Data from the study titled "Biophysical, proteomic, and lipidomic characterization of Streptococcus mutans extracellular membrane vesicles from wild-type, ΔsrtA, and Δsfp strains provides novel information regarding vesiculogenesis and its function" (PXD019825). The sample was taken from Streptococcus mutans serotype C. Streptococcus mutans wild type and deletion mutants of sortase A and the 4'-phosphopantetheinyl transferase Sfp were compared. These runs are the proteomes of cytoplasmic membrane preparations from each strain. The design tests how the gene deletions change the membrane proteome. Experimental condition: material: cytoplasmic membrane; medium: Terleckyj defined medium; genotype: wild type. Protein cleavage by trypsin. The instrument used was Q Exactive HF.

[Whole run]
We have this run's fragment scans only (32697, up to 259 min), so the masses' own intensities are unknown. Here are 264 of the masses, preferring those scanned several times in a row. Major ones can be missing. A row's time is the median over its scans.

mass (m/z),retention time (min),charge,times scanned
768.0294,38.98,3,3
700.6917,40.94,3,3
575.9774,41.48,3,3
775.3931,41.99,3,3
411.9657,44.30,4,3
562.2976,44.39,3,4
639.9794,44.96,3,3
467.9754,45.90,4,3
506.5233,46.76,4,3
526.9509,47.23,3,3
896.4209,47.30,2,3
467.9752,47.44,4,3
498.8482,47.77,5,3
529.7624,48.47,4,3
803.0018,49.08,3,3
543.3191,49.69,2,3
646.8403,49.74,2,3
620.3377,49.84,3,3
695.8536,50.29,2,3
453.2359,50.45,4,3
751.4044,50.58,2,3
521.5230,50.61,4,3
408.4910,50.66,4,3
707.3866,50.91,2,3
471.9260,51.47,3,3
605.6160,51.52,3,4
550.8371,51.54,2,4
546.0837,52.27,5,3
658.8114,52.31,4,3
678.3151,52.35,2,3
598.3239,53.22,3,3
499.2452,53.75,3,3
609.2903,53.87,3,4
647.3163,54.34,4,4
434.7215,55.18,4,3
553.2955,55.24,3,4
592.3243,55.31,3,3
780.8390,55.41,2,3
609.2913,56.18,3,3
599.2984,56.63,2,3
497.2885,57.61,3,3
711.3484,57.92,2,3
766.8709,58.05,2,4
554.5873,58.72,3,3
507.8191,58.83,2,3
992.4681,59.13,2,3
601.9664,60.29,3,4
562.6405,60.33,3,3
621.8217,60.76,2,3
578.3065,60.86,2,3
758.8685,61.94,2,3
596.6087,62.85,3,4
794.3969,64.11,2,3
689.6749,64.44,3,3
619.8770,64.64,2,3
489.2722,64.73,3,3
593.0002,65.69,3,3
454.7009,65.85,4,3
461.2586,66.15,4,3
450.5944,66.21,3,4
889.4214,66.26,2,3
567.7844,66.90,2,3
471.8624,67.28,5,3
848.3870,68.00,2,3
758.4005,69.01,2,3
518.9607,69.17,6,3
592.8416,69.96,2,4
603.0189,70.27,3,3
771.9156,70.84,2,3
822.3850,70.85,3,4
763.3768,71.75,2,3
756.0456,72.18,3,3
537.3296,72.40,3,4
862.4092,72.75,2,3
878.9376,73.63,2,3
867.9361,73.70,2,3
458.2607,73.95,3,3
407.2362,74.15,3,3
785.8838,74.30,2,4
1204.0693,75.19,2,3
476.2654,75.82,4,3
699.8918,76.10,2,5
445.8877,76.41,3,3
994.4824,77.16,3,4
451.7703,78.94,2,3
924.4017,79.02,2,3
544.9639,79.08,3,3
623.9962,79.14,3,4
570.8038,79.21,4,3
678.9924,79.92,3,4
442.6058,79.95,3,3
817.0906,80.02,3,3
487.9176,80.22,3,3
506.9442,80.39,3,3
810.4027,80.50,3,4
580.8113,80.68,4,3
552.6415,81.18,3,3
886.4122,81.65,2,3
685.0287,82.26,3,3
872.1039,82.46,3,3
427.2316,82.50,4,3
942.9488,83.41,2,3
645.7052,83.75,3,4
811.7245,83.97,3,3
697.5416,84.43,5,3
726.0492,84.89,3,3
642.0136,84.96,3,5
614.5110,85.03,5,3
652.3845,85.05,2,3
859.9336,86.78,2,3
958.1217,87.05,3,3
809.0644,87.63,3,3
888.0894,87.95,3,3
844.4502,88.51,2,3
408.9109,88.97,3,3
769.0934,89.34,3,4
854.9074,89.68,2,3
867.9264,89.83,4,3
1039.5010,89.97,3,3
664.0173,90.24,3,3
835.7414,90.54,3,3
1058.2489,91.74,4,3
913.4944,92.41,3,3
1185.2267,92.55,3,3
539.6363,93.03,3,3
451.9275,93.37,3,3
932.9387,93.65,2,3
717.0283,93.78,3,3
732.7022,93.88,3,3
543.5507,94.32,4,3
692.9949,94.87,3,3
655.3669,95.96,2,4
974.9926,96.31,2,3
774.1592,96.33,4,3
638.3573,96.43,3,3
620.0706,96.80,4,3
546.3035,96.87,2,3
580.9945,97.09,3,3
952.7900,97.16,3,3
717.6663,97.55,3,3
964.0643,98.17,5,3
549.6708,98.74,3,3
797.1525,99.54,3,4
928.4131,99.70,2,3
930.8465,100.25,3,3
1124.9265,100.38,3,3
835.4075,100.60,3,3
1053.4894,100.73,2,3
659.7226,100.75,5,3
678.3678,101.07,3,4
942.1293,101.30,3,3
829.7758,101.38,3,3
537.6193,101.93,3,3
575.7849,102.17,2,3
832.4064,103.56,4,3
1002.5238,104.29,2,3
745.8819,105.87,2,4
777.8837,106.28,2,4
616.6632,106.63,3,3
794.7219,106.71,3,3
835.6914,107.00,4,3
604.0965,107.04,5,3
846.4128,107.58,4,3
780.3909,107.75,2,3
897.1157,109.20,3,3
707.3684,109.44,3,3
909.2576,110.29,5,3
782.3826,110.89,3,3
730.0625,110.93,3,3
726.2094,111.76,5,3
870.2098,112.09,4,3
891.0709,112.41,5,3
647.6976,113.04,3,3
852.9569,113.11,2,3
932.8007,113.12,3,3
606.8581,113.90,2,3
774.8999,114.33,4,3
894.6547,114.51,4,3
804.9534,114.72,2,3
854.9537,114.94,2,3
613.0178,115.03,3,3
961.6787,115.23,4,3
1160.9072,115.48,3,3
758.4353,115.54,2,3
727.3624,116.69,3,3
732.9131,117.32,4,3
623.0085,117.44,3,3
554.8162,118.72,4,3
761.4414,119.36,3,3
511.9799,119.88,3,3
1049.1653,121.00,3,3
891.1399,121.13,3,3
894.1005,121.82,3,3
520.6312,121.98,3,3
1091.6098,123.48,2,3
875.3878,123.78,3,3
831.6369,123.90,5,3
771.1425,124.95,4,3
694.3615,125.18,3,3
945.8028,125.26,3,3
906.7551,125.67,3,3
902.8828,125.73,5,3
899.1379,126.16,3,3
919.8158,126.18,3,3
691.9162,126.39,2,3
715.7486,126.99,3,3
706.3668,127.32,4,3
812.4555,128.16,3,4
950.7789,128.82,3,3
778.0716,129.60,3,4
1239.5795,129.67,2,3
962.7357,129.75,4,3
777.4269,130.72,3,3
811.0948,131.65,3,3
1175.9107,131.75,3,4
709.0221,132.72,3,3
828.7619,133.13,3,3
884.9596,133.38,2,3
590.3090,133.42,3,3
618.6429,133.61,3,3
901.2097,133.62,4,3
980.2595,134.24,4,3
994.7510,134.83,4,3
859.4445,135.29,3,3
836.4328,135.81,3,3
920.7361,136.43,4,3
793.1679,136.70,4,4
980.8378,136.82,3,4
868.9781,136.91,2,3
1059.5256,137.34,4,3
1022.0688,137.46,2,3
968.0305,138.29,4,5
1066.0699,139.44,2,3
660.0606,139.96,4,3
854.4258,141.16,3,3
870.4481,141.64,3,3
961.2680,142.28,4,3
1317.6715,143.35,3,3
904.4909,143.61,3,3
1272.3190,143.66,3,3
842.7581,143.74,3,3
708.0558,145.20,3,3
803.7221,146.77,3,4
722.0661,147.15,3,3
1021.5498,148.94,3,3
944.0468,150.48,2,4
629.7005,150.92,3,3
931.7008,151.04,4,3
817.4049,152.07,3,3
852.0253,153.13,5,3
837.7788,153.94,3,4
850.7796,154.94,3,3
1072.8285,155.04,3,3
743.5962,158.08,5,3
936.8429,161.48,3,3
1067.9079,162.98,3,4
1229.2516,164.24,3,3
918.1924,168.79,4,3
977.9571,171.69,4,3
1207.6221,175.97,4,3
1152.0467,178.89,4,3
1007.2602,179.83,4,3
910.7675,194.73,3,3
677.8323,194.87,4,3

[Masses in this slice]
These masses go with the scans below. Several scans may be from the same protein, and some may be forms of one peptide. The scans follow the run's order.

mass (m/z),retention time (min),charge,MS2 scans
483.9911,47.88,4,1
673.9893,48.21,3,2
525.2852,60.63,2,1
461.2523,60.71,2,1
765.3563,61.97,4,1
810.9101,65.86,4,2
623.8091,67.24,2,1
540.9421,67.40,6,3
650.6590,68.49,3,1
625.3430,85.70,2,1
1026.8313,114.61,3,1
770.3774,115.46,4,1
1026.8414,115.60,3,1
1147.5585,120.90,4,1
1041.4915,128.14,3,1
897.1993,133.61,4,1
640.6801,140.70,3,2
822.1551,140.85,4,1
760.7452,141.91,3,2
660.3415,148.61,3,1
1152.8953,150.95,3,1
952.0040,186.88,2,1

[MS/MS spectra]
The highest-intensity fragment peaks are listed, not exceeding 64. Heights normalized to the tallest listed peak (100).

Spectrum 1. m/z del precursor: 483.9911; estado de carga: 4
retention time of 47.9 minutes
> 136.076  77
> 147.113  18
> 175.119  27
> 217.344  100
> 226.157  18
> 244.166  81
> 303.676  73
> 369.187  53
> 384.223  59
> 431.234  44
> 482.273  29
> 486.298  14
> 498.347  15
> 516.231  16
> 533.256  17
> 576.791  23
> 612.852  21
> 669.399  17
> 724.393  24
Match: RPDLLEHYQFTQEEK
Assignment confidence: confident
From: tRNA (guanine-N(1)-)-methyltransferase (trmD, Q8DUN6)
Fragment assignments: 136.076 -> imm(Y), 369.187 -> b3, 431.234 -> b7 2+, 482.273 -> b4, 724.393 -> b6, 576.791 -> b9 2+, 147.113 -> y1, 533.256 -> y4, 516.231 -> y4-NH3

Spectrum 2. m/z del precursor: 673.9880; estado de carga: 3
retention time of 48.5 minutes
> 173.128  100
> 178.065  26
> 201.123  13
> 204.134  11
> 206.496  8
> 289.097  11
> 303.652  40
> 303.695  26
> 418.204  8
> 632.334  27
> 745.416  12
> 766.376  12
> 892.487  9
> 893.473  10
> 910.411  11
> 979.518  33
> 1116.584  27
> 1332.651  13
Match: TVC(+57.02)QAQSEHSFLTLENR
Assignment confidence: confident
From: Acyl-CoA thioesterase (IGS65_004130, A0AAX1K4R8)
Fragment assignments: 173.128 -> a2, 979.518 -> y8, 632.334 -> y5, 1116.584 -> y9, 201.123 -> b2, 1332.651 -> y11, 745.416 -> y6, 766.376 -> y13 2+, 289.097 -> internal C(+57.02)Q, 892.487 -> y7, 418.204 -> y3

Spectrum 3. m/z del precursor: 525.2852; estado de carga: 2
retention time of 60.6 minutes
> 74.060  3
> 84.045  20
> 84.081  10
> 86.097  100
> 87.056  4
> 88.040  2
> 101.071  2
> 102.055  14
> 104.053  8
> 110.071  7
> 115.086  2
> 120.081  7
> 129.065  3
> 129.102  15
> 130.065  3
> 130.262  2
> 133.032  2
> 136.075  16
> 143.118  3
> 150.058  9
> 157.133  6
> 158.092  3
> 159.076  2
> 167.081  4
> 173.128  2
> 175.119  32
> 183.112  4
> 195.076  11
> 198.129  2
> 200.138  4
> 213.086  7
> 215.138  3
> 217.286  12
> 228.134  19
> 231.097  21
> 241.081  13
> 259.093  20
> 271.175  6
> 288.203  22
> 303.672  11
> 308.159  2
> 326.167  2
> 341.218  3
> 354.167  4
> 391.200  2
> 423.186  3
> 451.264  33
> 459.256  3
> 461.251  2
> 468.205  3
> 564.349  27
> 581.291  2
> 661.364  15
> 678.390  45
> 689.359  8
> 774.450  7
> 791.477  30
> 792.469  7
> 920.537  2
Match: EELNLYLR
Assignment confidence: confident
From: Lipoprotein (IGS65_006560, A0AAX1K0W3)
Fragment assignments: 86.097 -> imm(L/I), 678.390 -> y5, 451.264 -> y3, 175.119 -> y1, 791.477 -> y6, 564.349 -> y4, 288.203 -> y2, 231.097 -> a2, 259.093 -> b2, 84.045 -> imm(E-H2O), 228.134 -> internal LN, 136.075 -> imm(Y), 661.364 -> y5-NH3, 102.055 -> a1, 241.081 -> b2-H2O, 774.450 -> y6-NH3, 271.175 -> y2-NH3, 87.056 -> imm(N), 354.167 -> b3-H2O, 200.138 -> internal LN-CO, 468.205 -> b4-H2O, 341.218 -> internal LNL, 158.092 -> y1-NH3, 581.291 -> b5-H2O, 391.200 -> internal NLY

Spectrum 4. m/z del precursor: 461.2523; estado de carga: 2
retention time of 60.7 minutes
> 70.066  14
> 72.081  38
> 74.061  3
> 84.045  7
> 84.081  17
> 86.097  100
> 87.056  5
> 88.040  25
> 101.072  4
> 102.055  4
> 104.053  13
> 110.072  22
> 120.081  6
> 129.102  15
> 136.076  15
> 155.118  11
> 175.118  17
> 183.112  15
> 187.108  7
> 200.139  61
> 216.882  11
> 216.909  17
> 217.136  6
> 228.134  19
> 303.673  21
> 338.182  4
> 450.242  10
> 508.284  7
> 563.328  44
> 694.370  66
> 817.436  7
Match: NLMLQFR
Assignment confidence: confident
From: Anaerobic ribonucleoside-triphosphate reductase-activating protein (nrdG, A0AAX1K292)
Fragment assignments: 86.097 -> imm(L/I), 694.370 -> y5, 200.139 -> a2, 563.328 -> y4, 228.134 -> b2, 175.118 -> y1, 104.053 -> imm(M), 450.242 -> y3, 84.045 -> imm(Q-NH3), 120.081 -> imm(F), 87.056 -> a1, 101.072 -> imm(Q)

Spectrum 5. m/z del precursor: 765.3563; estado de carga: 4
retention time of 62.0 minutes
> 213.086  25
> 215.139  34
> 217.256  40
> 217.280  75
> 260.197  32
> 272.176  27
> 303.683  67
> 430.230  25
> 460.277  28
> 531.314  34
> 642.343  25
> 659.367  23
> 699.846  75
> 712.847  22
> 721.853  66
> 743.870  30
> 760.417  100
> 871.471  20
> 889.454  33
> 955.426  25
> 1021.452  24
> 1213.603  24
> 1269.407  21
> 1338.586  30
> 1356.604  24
Match: EGMSFQSHTLTHPDLSASDQETQAAELK
Assignment confidence: fairly confident
From: Polysaccharide deacetylase family protein (IGS65_003395, A0AAX1K4G2)
Fragment assignments: 760.417 -> y7, 531.314 -> y5, 215.139 -> internal TL, 889.454 -> y8, 260.197 -> y2, 1338.586 -> b12-H2O, 460.277 -> y4, 955.426 -> b18-NH3 2+, 642.343 -> y6-NH3, 213.086 -> internal PD, 1356.604 -> b12, 1021.452 -> b19 2+, 659.367 -> y6

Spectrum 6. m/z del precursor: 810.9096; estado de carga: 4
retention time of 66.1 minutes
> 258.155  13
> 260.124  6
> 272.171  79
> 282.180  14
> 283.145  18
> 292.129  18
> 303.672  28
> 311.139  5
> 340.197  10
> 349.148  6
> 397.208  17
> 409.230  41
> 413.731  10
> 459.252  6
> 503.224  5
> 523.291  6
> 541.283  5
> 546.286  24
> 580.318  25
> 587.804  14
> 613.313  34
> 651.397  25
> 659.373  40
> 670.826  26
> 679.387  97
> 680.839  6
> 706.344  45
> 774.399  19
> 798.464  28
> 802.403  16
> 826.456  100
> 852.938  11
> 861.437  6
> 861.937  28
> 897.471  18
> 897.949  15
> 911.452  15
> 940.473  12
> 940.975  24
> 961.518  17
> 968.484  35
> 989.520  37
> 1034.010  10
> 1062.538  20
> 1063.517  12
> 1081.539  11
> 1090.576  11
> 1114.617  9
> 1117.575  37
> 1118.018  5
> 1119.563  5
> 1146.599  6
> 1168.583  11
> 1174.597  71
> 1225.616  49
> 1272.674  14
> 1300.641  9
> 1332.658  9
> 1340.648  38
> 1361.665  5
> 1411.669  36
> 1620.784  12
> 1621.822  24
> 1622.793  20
Match: MITSKDNLTLIFVHAC(+57.02)GVGNWMWYKQK
Assignment confidence: tentative
From: Alpha/beta superfamily hydrolase (SMU_1337c, Q8DTK0), if the peptide is right
Fragment assignments: 1340.648 -> y22 2+, 1117.575 -> b10, 1062.538 -> y17 2+

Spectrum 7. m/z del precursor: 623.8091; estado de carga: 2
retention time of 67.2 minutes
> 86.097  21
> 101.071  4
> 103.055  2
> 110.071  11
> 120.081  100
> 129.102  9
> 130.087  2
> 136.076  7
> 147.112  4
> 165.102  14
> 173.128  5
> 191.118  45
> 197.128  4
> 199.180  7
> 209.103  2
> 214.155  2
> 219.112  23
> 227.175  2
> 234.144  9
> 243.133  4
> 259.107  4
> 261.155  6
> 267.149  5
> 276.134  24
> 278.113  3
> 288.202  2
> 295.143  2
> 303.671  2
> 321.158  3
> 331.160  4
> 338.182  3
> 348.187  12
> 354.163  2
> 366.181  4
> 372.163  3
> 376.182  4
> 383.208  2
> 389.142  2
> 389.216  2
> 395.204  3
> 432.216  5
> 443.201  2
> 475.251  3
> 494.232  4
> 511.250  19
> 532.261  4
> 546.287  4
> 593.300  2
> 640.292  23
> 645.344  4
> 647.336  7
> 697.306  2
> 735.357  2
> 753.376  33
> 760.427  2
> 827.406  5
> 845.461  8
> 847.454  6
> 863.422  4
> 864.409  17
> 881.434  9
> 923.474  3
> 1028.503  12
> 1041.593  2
Match: AFFQIEYNSK
Assignment confidence: confident
From: Esterase family protein (IGS65_001445, A0AAX1K348)
Fragment assignments: 120.081 -> imm(F), 191.118 -> a2, 753.376 -> y6, 276.134 -> internal FQ, 219.112 -> b2, 640.292 -> y5, 86.097 -> imm(L/I), 511.250 -> y4, 864.409 -> y7-NH3, 1028.503 -> y8, 348.187 -> y3, 234.144 -> y2, 881.434 -> y7, 129.102 -> y1-H2O, 136.076 -> imm(Y), 432.216 -> y7-H2O 2+, 267.149 -> internal FF-CO, 331.160 -> y3-NH3, 101.071 -> imm(Q), 863.422 -> y7-H2O, 147.112 -> y1, 366.181 -> b3, 243.133 -> internal IE, 338.182 -> a3, 278.113 -> internal YN, 389.216 -> internal FQI, 130.087 -> y1-NH3, 295.143 -> internal FF
Further peaks fit a co-eluting peptide: LITVHMGNGVSLTAVDGGK, 3+, precursor 623.67. Ions: 227.175 -> b2, 261.155 -> y3, 376.182 -> y4, 475.251 -> y5, 546.287 -> y6, 647.336 -> y7, 847.454 -> y9, 923.474 -> b9

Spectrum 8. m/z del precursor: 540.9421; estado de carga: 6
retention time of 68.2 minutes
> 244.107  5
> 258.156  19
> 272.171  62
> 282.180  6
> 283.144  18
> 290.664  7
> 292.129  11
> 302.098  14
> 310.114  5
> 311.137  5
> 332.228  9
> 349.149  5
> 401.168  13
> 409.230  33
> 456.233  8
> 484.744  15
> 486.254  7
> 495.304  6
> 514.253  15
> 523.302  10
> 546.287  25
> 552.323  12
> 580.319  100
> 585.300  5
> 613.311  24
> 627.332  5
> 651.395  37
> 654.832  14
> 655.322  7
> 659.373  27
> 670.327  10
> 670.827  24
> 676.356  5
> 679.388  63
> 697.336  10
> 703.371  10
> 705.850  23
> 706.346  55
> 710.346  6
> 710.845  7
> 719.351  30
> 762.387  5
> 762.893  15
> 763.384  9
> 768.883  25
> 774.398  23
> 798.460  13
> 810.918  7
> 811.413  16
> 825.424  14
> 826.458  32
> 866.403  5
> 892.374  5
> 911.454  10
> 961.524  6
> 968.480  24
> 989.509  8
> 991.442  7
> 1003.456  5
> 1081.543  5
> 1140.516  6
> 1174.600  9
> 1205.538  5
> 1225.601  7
Match: MITSKDNLTLIFVHAC(+57.02)GVGNWMWYKQK
Assignment confidence: tentative
From: Alpha/beta superfamily hydrolase (SMU_1337c, Q8DTK0), if the peptide is right
Fragment assignments: 670.327 -> y10 2+

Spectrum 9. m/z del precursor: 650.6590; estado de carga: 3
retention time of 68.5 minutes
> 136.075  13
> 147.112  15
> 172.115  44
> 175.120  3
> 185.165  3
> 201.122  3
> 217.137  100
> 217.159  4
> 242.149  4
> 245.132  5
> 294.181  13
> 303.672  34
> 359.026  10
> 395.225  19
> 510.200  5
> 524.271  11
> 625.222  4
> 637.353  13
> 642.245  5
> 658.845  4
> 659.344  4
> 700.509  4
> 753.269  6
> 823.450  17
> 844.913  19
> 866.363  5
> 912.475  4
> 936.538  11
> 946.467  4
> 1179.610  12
Match: MIQSSSHDQLSVLETFK
Assignment confidence: confident
From: Maltose/maltodextrin transport system permease protein (IGS65_000890, A0AAX1K2T3)
Fragment assignments: 217.137 -> a2, 844.913 -> y15-NH3 2+, 395.225 -> y3, 823.450 -> y7, 147.112 -> y1, 294.181 -> y2, 637.353 -> y5, 1179.610 -> y10, 524.271 -> y4, 936.538 -> y8, 245.132 -> b2, 659.344 -> y11 2+ isotope, 658.845 -> y11 2+, 242.149 -> internal IQ, 201.122 -> internal LS

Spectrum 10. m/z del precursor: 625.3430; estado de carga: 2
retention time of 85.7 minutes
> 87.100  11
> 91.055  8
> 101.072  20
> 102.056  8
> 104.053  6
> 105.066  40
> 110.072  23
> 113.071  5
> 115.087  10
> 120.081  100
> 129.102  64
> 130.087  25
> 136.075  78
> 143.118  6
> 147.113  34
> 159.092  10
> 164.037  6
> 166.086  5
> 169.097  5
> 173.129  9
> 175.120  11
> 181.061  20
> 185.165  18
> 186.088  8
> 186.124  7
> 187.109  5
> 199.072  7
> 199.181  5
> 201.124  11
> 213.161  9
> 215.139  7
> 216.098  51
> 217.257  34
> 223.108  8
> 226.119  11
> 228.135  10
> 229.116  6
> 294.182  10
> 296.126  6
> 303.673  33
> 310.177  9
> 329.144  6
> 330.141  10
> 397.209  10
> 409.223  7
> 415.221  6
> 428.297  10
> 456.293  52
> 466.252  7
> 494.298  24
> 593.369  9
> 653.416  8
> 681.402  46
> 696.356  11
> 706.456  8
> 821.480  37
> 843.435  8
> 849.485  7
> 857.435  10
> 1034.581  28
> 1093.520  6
Match: SQNVDIVSLFK
Assignment confidence: confident
From: Lipoprotein (IGS65_006560, A0AAX1K0W3)
Fragment assignments: 120.081 -> imm(F), 129.102 -> y1-H2O, 216.098 -> b2, 821.480 -> y7, 147.113 -> y1, 1034.581 -> y9, 130.087 -> y1-NH3, 494.298 -> y4, 101.072 -> imm(Q), 294.182 -> y2, 330.141 -> b3, 593.369 -> y5, 706.456 -> y6, 843.435 -> b8, 199.072 -> b2-NH3, 415.221 -> internal DIVS, 329.144 -> internal NVD

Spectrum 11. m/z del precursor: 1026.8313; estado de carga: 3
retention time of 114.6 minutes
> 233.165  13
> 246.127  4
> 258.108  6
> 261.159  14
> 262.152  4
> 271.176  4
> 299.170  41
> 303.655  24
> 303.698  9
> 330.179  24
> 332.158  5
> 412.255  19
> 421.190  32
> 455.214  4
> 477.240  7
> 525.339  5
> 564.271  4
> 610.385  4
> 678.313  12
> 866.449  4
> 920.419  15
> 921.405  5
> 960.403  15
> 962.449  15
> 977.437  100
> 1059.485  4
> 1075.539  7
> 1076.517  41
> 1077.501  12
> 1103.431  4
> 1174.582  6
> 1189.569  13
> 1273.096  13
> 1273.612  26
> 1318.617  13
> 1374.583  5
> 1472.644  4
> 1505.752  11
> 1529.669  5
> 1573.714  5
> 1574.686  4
Match: ANIIIEETINGVDSYQELVGNQNSSQSR
Assignment confidence: fairly confident
From: Lipoprotein (IGS65_006560, A0AAX1K0W3)
Fragment assignments: 977.437 -> y9, 1076.517 -> y10, 299.170 -> b3, 412.255 -> b4, 920.419 -> y8, 960.403 -> y9-NH3, 1189.569 -> y11, 1318.617 -> y12, 678.313 -> y6, 477.240 -> y4, 258.108 -> internal QE, 525.339 -> b5, 866.449 -> b8-H2O, 1059.485 -> y10-NH3, 271.176 -> a3, 262.152 -> y2, 564.271 -> y5

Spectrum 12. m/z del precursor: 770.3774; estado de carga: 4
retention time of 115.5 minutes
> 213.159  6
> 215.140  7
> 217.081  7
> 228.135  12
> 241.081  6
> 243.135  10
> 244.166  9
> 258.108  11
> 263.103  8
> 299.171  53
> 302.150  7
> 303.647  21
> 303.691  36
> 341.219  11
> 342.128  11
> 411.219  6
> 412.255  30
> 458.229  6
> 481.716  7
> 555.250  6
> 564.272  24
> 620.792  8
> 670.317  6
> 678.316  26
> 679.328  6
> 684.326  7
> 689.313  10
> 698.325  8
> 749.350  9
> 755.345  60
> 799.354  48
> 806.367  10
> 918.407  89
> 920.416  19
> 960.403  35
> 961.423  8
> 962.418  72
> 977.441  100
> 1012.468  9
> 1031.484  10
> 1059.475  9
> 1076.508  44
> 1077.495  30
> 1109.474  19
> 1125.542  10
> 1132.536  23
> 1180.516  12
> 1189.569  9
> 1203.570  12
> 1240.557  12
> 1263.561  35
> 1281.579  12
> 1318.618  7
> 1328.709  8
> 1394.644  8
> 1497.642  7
Same neutral mass as scan 11, in a different charge state. Shared peaks include scan 11's b3, b4, y5, y6, y8, y9, y10 and y12.
Match: ANIIIEETINGVDSYQELVGNQNSSQSR
Assignment confidence: fairly confident
From: Lipoprotein (IGS65_006560, A0AAX1K0W3)
Fragment assignments: 977.441 -> y9, 299.171 -> b3, 1076.508 -> y10, 960.403 -> y9-NH3, 412.255 -> b4, 678.316 -> y6, 564.272 -> y5, 920.416 -> y8, 341.219 -> internal NII, 806.367 -> y7, 1059.475 -> y10-NH3, 1318.618 -> y12
Further peaks fit a co-eluting peptide: RAETPEDYFATLYGFNFDR, 3+, precursor 771.36. Ions: 684.326 -> b6, 698.325 -> y5, 755.345 -> y6, 799.354 -> b7, 918.407 -> y7, 962.418 -> b8, 1132.536 -> y9, 1180.516 -> b10, 1203.570 -> y10, 1281.579 -> b11

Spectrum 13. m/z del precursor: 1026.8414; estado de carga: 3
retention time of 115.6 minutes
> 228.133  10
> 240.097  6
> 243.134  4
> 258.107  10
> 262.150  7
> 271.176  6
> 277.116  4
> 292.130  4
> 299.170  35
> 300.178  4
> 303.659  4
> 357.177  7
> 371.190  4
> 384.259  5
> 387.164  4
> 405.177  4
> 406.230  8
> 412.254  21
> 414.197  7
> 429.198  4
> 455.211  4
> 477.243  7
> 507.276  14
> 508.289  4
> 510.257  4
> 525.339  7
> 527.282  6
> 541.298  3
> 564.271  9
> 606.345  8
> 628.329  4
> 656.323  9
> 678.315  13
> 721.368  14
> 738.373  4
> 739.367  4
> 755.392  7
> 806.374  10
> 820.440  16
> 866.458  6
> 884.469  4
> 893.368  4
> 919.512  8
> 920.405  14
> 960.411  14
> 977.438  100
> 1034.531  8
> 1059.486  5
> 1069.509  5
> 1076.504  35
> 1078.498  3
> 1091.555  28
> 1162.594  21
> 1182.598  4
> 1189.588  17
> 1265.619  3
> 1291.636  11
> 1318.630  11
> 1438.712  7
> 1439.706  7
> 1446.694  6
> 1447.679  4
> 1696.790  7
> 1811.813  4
Same neutral mass as scan 12, in a different charge state and at about the same time. Recurring here: scan 12's b3, b4, y5, y6, y7, y9, y10 and y12.
Match: ANIIIEETINGVDSYQELVGNQNSSQSR
Assignment confidence: confident
From: Lipoprotein (IGS65_006560, A0AAX1K0W3)
Fragment assignments: 977.438 -> y9, 299.170 -> b3, 1076.504 -> y10, 412.254 -> b4, 1189.588 -> y11, 960.411 -> y9-NH3, 678.315 -> y6, 1318.630 -> y12, 258.107 -> internal QE, 806.374 -> y7, 564.271 -> y5, 525.339 -> b5, 262.150 -> y2, 1696.790 -> y15, 477.243 -> y4, 1446.694 -> y13, 240.097 -> internal QE-H2O, 271.176 -> a3, 866.458 -> b8-H2O, 1059.486 -> y10-NH3, 384.259 -> a4, 1811.813 -> y16, 292.130 -> internal YQ, 371.190 -> internal QEL, 243.134 -> internal IE, 884.469 -> b8
Further peaks fit a co-eluting peptide: NIEGLEVGQEITVEQFEAGDVVDVTGTTK, 3+, precursor 1026.51. Ions: 228.133 -> b2, 357.177 -> b3, 406.230 -> y4, 414.197 -> b4, 507.276 -> y5, 527.282 -> b5, 606.345 -> y6, 656.323 -> b6, 721.368 -> y7, 755.392 -> b7, 820.440 -> y8, 919.512 -> y9, 1034.531 -> y10, 1069.509 -> b10, 1091.555 -> y11, 1162.594 -> y12, 1182.598 -> b11, 1291.636 -> y13, 1438.712 -> y14

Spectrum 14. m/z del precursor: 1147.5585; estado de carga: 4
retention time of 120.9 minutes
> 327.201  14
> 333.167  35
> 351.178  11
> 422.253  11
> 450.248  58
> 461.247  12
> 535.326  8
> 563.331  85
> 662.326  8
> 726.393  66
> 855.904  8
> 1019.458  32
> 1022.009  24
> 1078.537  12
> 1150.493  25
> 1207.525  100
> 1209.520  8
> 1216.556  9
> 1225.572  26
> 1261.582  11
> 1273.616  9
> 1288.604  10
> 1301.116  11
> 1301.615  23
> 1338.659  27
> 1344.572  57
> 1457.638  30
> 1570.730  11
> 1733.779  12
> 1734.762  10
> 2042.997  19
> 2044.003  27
Match: HVNVIYPDASEIKEDYINDTDIPVLYLLHGMGGNENSWQK
Assignment confidence: fairly confident
From: Esterase family protein (IGS65_001445, A0AAX1K348)
Fragment assignments: 1207.525 -> y11, 563.331 -> b5, 726.393 -> b6, 450.248 -> b4, 1344.572 -> y12, 333.167 -> b3-H2O, 1019.458 -> y9, 1457.638 -> y13, 1338.659 -> b12, 2044.003 -> y18 isotope, 1225.572 -> b11, 1150.493 -> y10, 1022.009 -> y18 2+, 1301.615 -> y23 2+ isotope, 2042.997 -> y18, 327.201 -> internal NVI, 1078.537 -> y19 2+, 1733.779 -> y15, 461.247 -> y3, 351.178 -> b3, 1570.730 -> y14, 1301.116 -> y23 2+, 1216.556 -> b21 2+, 662.326 -> y5, 855.904 -> b15 2+

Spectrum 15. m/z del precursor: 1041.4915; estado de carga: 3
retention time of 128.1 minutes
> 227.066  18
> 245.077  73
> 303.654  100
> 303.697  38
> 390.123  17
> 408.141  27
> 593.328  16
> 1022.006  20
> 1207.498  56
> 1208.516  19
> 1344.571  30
Match: EDYINDTDIPVLYLLHGMGGNENSWQK with an M+1 precursor
Assignment confidence: tentative
From: Esterase family protein (IGS65_001445, A0AAX1K348), if the peptide is right
Fragment assignments: 245.077 -> b2, 1207.498 -> y11, 1344.571 -> y12, 408.141 -> b3, 1022.006 -> y18 2+, 227.066 -> b2-H2O, 390.123 -> b3-H2O

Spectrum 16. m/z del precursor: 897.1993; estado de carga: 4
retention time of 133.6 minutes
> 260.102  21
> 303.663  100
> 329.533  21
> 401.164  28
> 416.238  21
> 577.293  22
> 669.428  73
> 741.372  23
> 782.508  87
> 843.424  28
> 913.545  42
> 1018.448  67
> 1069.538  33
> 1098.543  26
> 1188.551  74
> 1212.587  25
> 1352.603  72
Match: KTNLIVIMPSTDLAWYTNTAYGLDYYDMIAK with an M+1 precursor
Assignment confidence: tentative
From: Esterase family protein (IGS65_001445, A0AAX1K348), if the peptide is right
Fragment assignments: 782.508 -> b7, 1188.551 -> y10, 669.428 -> b6, 1018.448 -> y8, 913.545 -> b8, 401.164 -> internal PSTD, 577.293 -> y5

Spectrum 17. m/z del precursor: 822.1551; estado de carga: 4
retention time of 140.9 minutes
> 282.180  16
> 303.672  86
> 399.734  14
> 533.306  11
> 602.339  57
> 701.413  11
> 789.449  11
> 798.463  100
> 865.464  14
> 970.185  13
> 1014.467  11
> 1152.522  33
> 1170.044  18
Match: DLDSVHWLADIGVDFDRSEVSMPVGALWR
Assignment confidence: tentative
From: Urocanate reductase (urdA, Q8DW88), if the peptide is right
Fragment assignments: 798.463 -> y7, 602.339 -> y5, 1152.522 -> b10, 1170.044 -> b21-H2O 2+, 399.734 -> y7 2+, 701.413 -> y6

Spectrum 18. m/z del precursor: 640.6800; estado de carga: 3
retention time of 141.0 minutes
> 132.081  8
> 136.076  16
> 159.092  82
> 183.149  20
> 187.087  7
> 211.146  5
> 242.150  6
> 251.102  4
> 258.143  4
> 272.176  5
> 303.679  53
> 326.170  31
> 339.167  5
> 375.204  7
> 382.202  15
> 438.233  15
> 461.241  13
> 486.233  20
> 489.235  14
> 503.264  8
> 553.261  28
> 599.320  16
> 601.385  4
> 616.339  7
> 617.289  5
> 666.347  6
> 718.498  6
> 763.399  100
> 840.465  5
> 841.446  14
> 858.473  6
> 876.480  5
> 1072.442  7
Match: QLNFLLEWLPIDYQK
Assignment confidence: confident
From: Esterase family protein (IGS65_001445, A0AAX1K348)
Fragment assignments: 763.399 -> y6, 159.092 -> imm(W), 326.170 -> internal PID, 553.261 -> y4, 486.233 -> b4-NH3, 183.149 -> internal LP-CO, 599.320 -> b5-NH3, 136.076 -> imm(Y), 438.233 -> y3, 382.202 -> y6 2+, 841.446 -> b7-NH3, 489.235 -> internal PIDY, 503.264 -> b4, 616.339 -> b5, 375.204 -> internal LNF, 242.150 -> b2, 858.473 -> b7, 666.347 -> y5, 339.167 -> b3-NH3, 876.480 -> y7, 617.289 -> internal PIDYQ, 211.146 -> internal LP, 840.465 -> b7-H2O, 258.143 -> y2-NH3

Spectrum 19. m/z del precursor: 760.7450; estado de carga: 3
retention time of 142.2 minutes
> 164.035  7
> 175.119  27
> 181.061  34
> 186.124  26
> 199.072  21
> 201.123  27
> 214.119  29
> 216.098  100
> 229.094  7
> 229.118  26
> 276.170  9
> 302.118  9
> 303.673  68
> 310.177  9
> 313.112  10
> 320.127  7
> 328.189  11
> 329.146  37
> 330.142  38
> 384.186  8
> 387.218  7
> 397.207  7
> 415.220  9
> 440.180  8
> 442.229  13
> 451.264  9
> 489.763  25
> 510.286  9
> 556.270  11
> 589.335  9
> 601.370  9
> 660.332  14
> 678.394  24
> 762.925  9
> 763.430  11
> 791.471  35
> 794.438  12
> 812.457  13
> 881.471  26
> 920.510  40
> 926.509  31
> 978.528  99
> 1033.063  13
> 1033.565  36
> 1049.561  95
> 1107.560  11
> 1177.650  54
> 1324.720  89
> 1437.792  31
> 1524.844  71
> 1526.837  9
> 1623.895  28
Against scan 10, this peptide measures about 1030.54 Da heavier. Recurring here: that scan's b2 and b3. Moved by the same mass: scan 10's y1 to 1177.650 (y9 here), y2 to 1324.720 (y10 here), y4 to 1524.844 (y12 here), y5 to 1623.895 (y13 here).
Match: SQNVDIVSLFKEELNLYLR
Assignment confidence: confident
From: Lipoprotein (IGS65_006560, A0AAX1K0W3)
Fragment assignments: 216.098 -> b2, 1049.561 -> y8, 1324.720 -> y10, 1524.844 -> y12, 1177.650 -> y9, 920.510 -> y7, 330.142 -> b3, 329.146 -> internal NVD, 791.471 -> y6, 1437.792 -> y11, 926.509 -> y15 2+, 214.119 -> internal NV, 1623.895 -> y13, 175.119 -> y1, 201.123 -> internal SL, 186.124 -> internal NV-CO, 229.118 -> internal DI, 678.394 -> y5, 199.072 -> b2-NH3, 442.229 -> internal NVDI, 812.457 -> y13 2+, 1033.063 -> y17 2+, 763.430 -> y12 2+ isotope, 313.112 -> b3-NH3, 451.264 -> y3, 589.335 -> y9 2+, 415.220 -> internal DIVS, 276.170 -> internal FK, 762.925 -> y12 2+

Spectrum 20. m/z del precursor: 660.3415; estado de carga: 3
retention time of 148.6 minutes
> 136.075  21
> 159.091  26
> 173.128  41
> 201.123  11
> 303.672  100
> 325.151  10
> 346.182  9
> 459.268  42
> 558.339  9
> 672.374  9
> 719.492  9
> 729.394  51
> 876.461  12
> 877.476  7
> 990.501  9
Match: SLFDWVGLANFGNVLNGR
Assignment confidence: fairly confident
From: Maltose/maltodextrin transport system permease protein (IGS65_000890, A0AAX1K2T3)
Fragment assignments: 729.394 -> y7, 459.268 -> y4, 173.128 -> a2, 159.091 -> imm(W), 876.461 -> y8, 201.123 -> b2, 346.182 -> y3, 672.374 -> y6, 990.501 -> y9, 558.339 -> y5

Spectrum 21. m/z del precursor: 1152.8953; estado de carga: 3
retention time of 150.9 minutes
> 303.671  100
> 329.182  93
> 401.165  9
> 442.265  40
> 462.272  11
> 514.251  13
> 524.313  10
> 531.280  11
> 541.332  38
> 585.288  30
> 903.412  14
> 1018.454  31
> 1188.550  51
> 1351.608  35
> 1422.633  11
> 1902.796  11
Match: TNLIVIMPSTDLAWYTNTAYGLDYYDMIAK
Assignment confidence: fairly confident
From: Esterase family protein (IGS65_001445, A0AAX1K348)
Fragment assignments: 329.182 -> b3, 1188.550 -> y10, 442.265 -> b4, 541.332 -> b5, 1351.608 -> y11, 1018.454 -> y8, 585.288 -> internal PSTDLA, 903.412 -> y7, 514.251 -> internal PSTDL, 1422.633 -> y12, 462.272 -> y4, 524.313 -> b5-NH3, 401.165 -> internal PSTD

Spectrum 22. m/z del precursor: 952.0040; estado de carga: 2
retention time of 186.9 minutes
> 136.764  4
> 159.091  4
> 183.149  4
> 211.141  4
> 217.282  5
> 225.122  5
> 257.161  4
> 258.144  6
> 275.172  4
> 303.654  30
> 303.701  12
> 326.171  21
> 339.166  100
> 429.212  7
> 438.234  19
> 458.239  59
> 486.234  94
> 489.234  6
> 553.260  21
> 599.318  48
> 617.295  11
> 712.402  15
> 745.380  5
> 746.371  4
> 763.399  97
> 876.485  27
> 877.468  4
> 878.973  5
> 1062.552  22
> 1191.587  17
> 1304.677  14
Relative to scan 18, the neutral mass is about 17.02 Da lighter. The peaks in common include scan 18's y3, y4, y6 and y7. Shifted by that mass: that scan's b2 to 225.122, b4 to 486.234, b5 to 599.318.
Match: (-17.03)-QLNFLLEWLPIDYQK
Assignment confidence: confident
From: Esterase family protein (IGS65_001445, A0AAX1K348)
Fragment assignments: 339.166 -> b3, 763.399 -> y6, 486.234 -> b4, 458.239 -> a4, 599.318 -> b5, 876.485 -> y7, 1062.552 -> y8, 553.260 -> y4, 326.171 -> internal PID, 438.234 -> y3, 1191.587 -> y9, 712.402 -> b6, 1304.677 -> y10, 617.295 -> internal PIDYQ, 429.212 -> internal LEW, 258.144 -> y2-NH3, 489.234 -> internal PIDY, 745.380 -> y6-H2O, 225.122 -> b2, 275.172 -> y2, 211.141 -> internal LP, 746.371 -> y6-NH3, 183.149 -> internal LP-CO, 257.161 -> y2-H2O, 159.091 -> imm(W)

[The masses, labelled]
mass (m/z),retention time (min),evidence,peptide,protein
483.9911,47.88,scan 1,RPDLLEHYQFTQEEK,trmD
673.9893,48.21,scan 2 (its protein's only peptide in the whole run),TVC(+57.02)QAQSEHSFLTLENR,Acyl-CoA thioesterase (A0AAX1K4R8) (rests on one peptide)
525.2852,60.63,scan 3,EELNLYLR,Lipoprotein (A0AAX1K0W3)
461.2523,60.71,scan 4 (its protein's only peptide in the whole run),NLMLQFR,nrdG (rests on one peptide)
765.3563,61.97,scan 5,EGMSFQSHTLTHPDLSASDQETQAAELK,Polysaccharide deacetylase family protein (A0AAX1K4G2)
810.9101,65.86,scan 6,MITSKDNLTLIFVHAC(+57.02)GVGNWMWYKQK (uncertain),"Alpha/beta superfamily hydrolase (Q8DTK0), if the peptide is right"
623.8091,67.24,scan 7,AFFQIEYNSK,Esterase family protein (A0AAX1K348)
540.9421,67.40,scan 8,MITSKDNLTLIFVHAC(+57.02)GVGNWMWYKQK (uncertain),"Alpha/beta superfamily hydrolase (Q8DTK0), if the peptide is right"
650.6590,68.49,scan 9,MIQSSSHDQLSVLETFK,Maltose/maltodextrin transport system permease protein (A0AAX1K2T3)
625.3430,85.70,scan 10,SQNVDIVSLFK,Lipoprotein (A0AAX1K0W3)
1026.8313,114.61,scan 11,ANIIIEETINGVDSYQELVGNQNSSQSR,Lipoprotein (A0AAX1K0W3)
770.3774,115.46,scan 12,ANIIIEETINGVDSYQELVGNQNSSQSR,Lipoprotein (A0AAX1K0W3)
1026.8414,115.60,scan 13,ANIIIEETINGVDSYQELVGNQNSSQSR,Lipoprotein (A0AAX1K0W3)
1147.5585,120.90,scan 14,HVNVIYPDASEIKEDYINDTDIPVLYLLHGMGGNENSWQK,Esterase family protein (A0AAX1K348)
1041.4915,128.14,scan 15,EDYINDTDIPVLYLLHGMGGNENSWQK with an M+1 precursor (uncertain),"Esterase family protein (A0AAX1K348), if the peptide is right"
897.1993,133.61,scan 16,KTNLIVIMPSTDLAWYTNTAYGLDYYDMIAK with an M+1 precursor (uncertain),"Esterase family protein (A0AAX1K348), if the peptide is right"
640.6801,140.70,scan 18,QLNFLLEWLPIDYQK,Esterase family protein (A0AAX1K348)
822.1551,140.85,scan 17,DLDSVHWLADIGVDFDRSEVSMPVGALWR (uncertain),"urdA, if the peptide is right"
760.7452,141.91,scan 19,SQNVDIVSLFKEELNLYLR,Lipoprotein (A0AAX1K0W3)
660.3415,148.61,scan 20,SLFDWVGLANFGNVLNGR,Maltose/maltodextrin transport system permease protein (A0AAX1K2T3)
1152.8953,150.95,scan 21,TNLIVIMPSTDLAWYTNTAYGLDYYDMIAK,Esterase family protein (A0AAX1K348)
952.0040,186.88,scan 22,(-17.03)-QLNFLLEWLPIDYQK,Esterase family protein (A0AAX1K348)

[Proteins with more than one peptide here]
- Scans 3, 10, 11, 12, 13 and 19: 4 peptides of Lipoprotein (IGS65_006560, A0AAX1K0W3). These scans cover residues 97-124 and 175-193 of its 257 residues.
- Scans 7, 14, 18, 21 and 22: 4 peptides of Esterase family protein (IGS65_001445, A0AAX1K348). These scans cover residues 2-11, 18-57, 68-97 and 244-258 of its 263 residues. Scans 15 and 16 may belong here too.
- Scans 9 and 20: 2 peptides of Maltose/maltodextrin transport system permease protein (IGS65_000890, A0AAX1K2T3). These scans cover residues 1-17 and 193-210 of its 453 residues.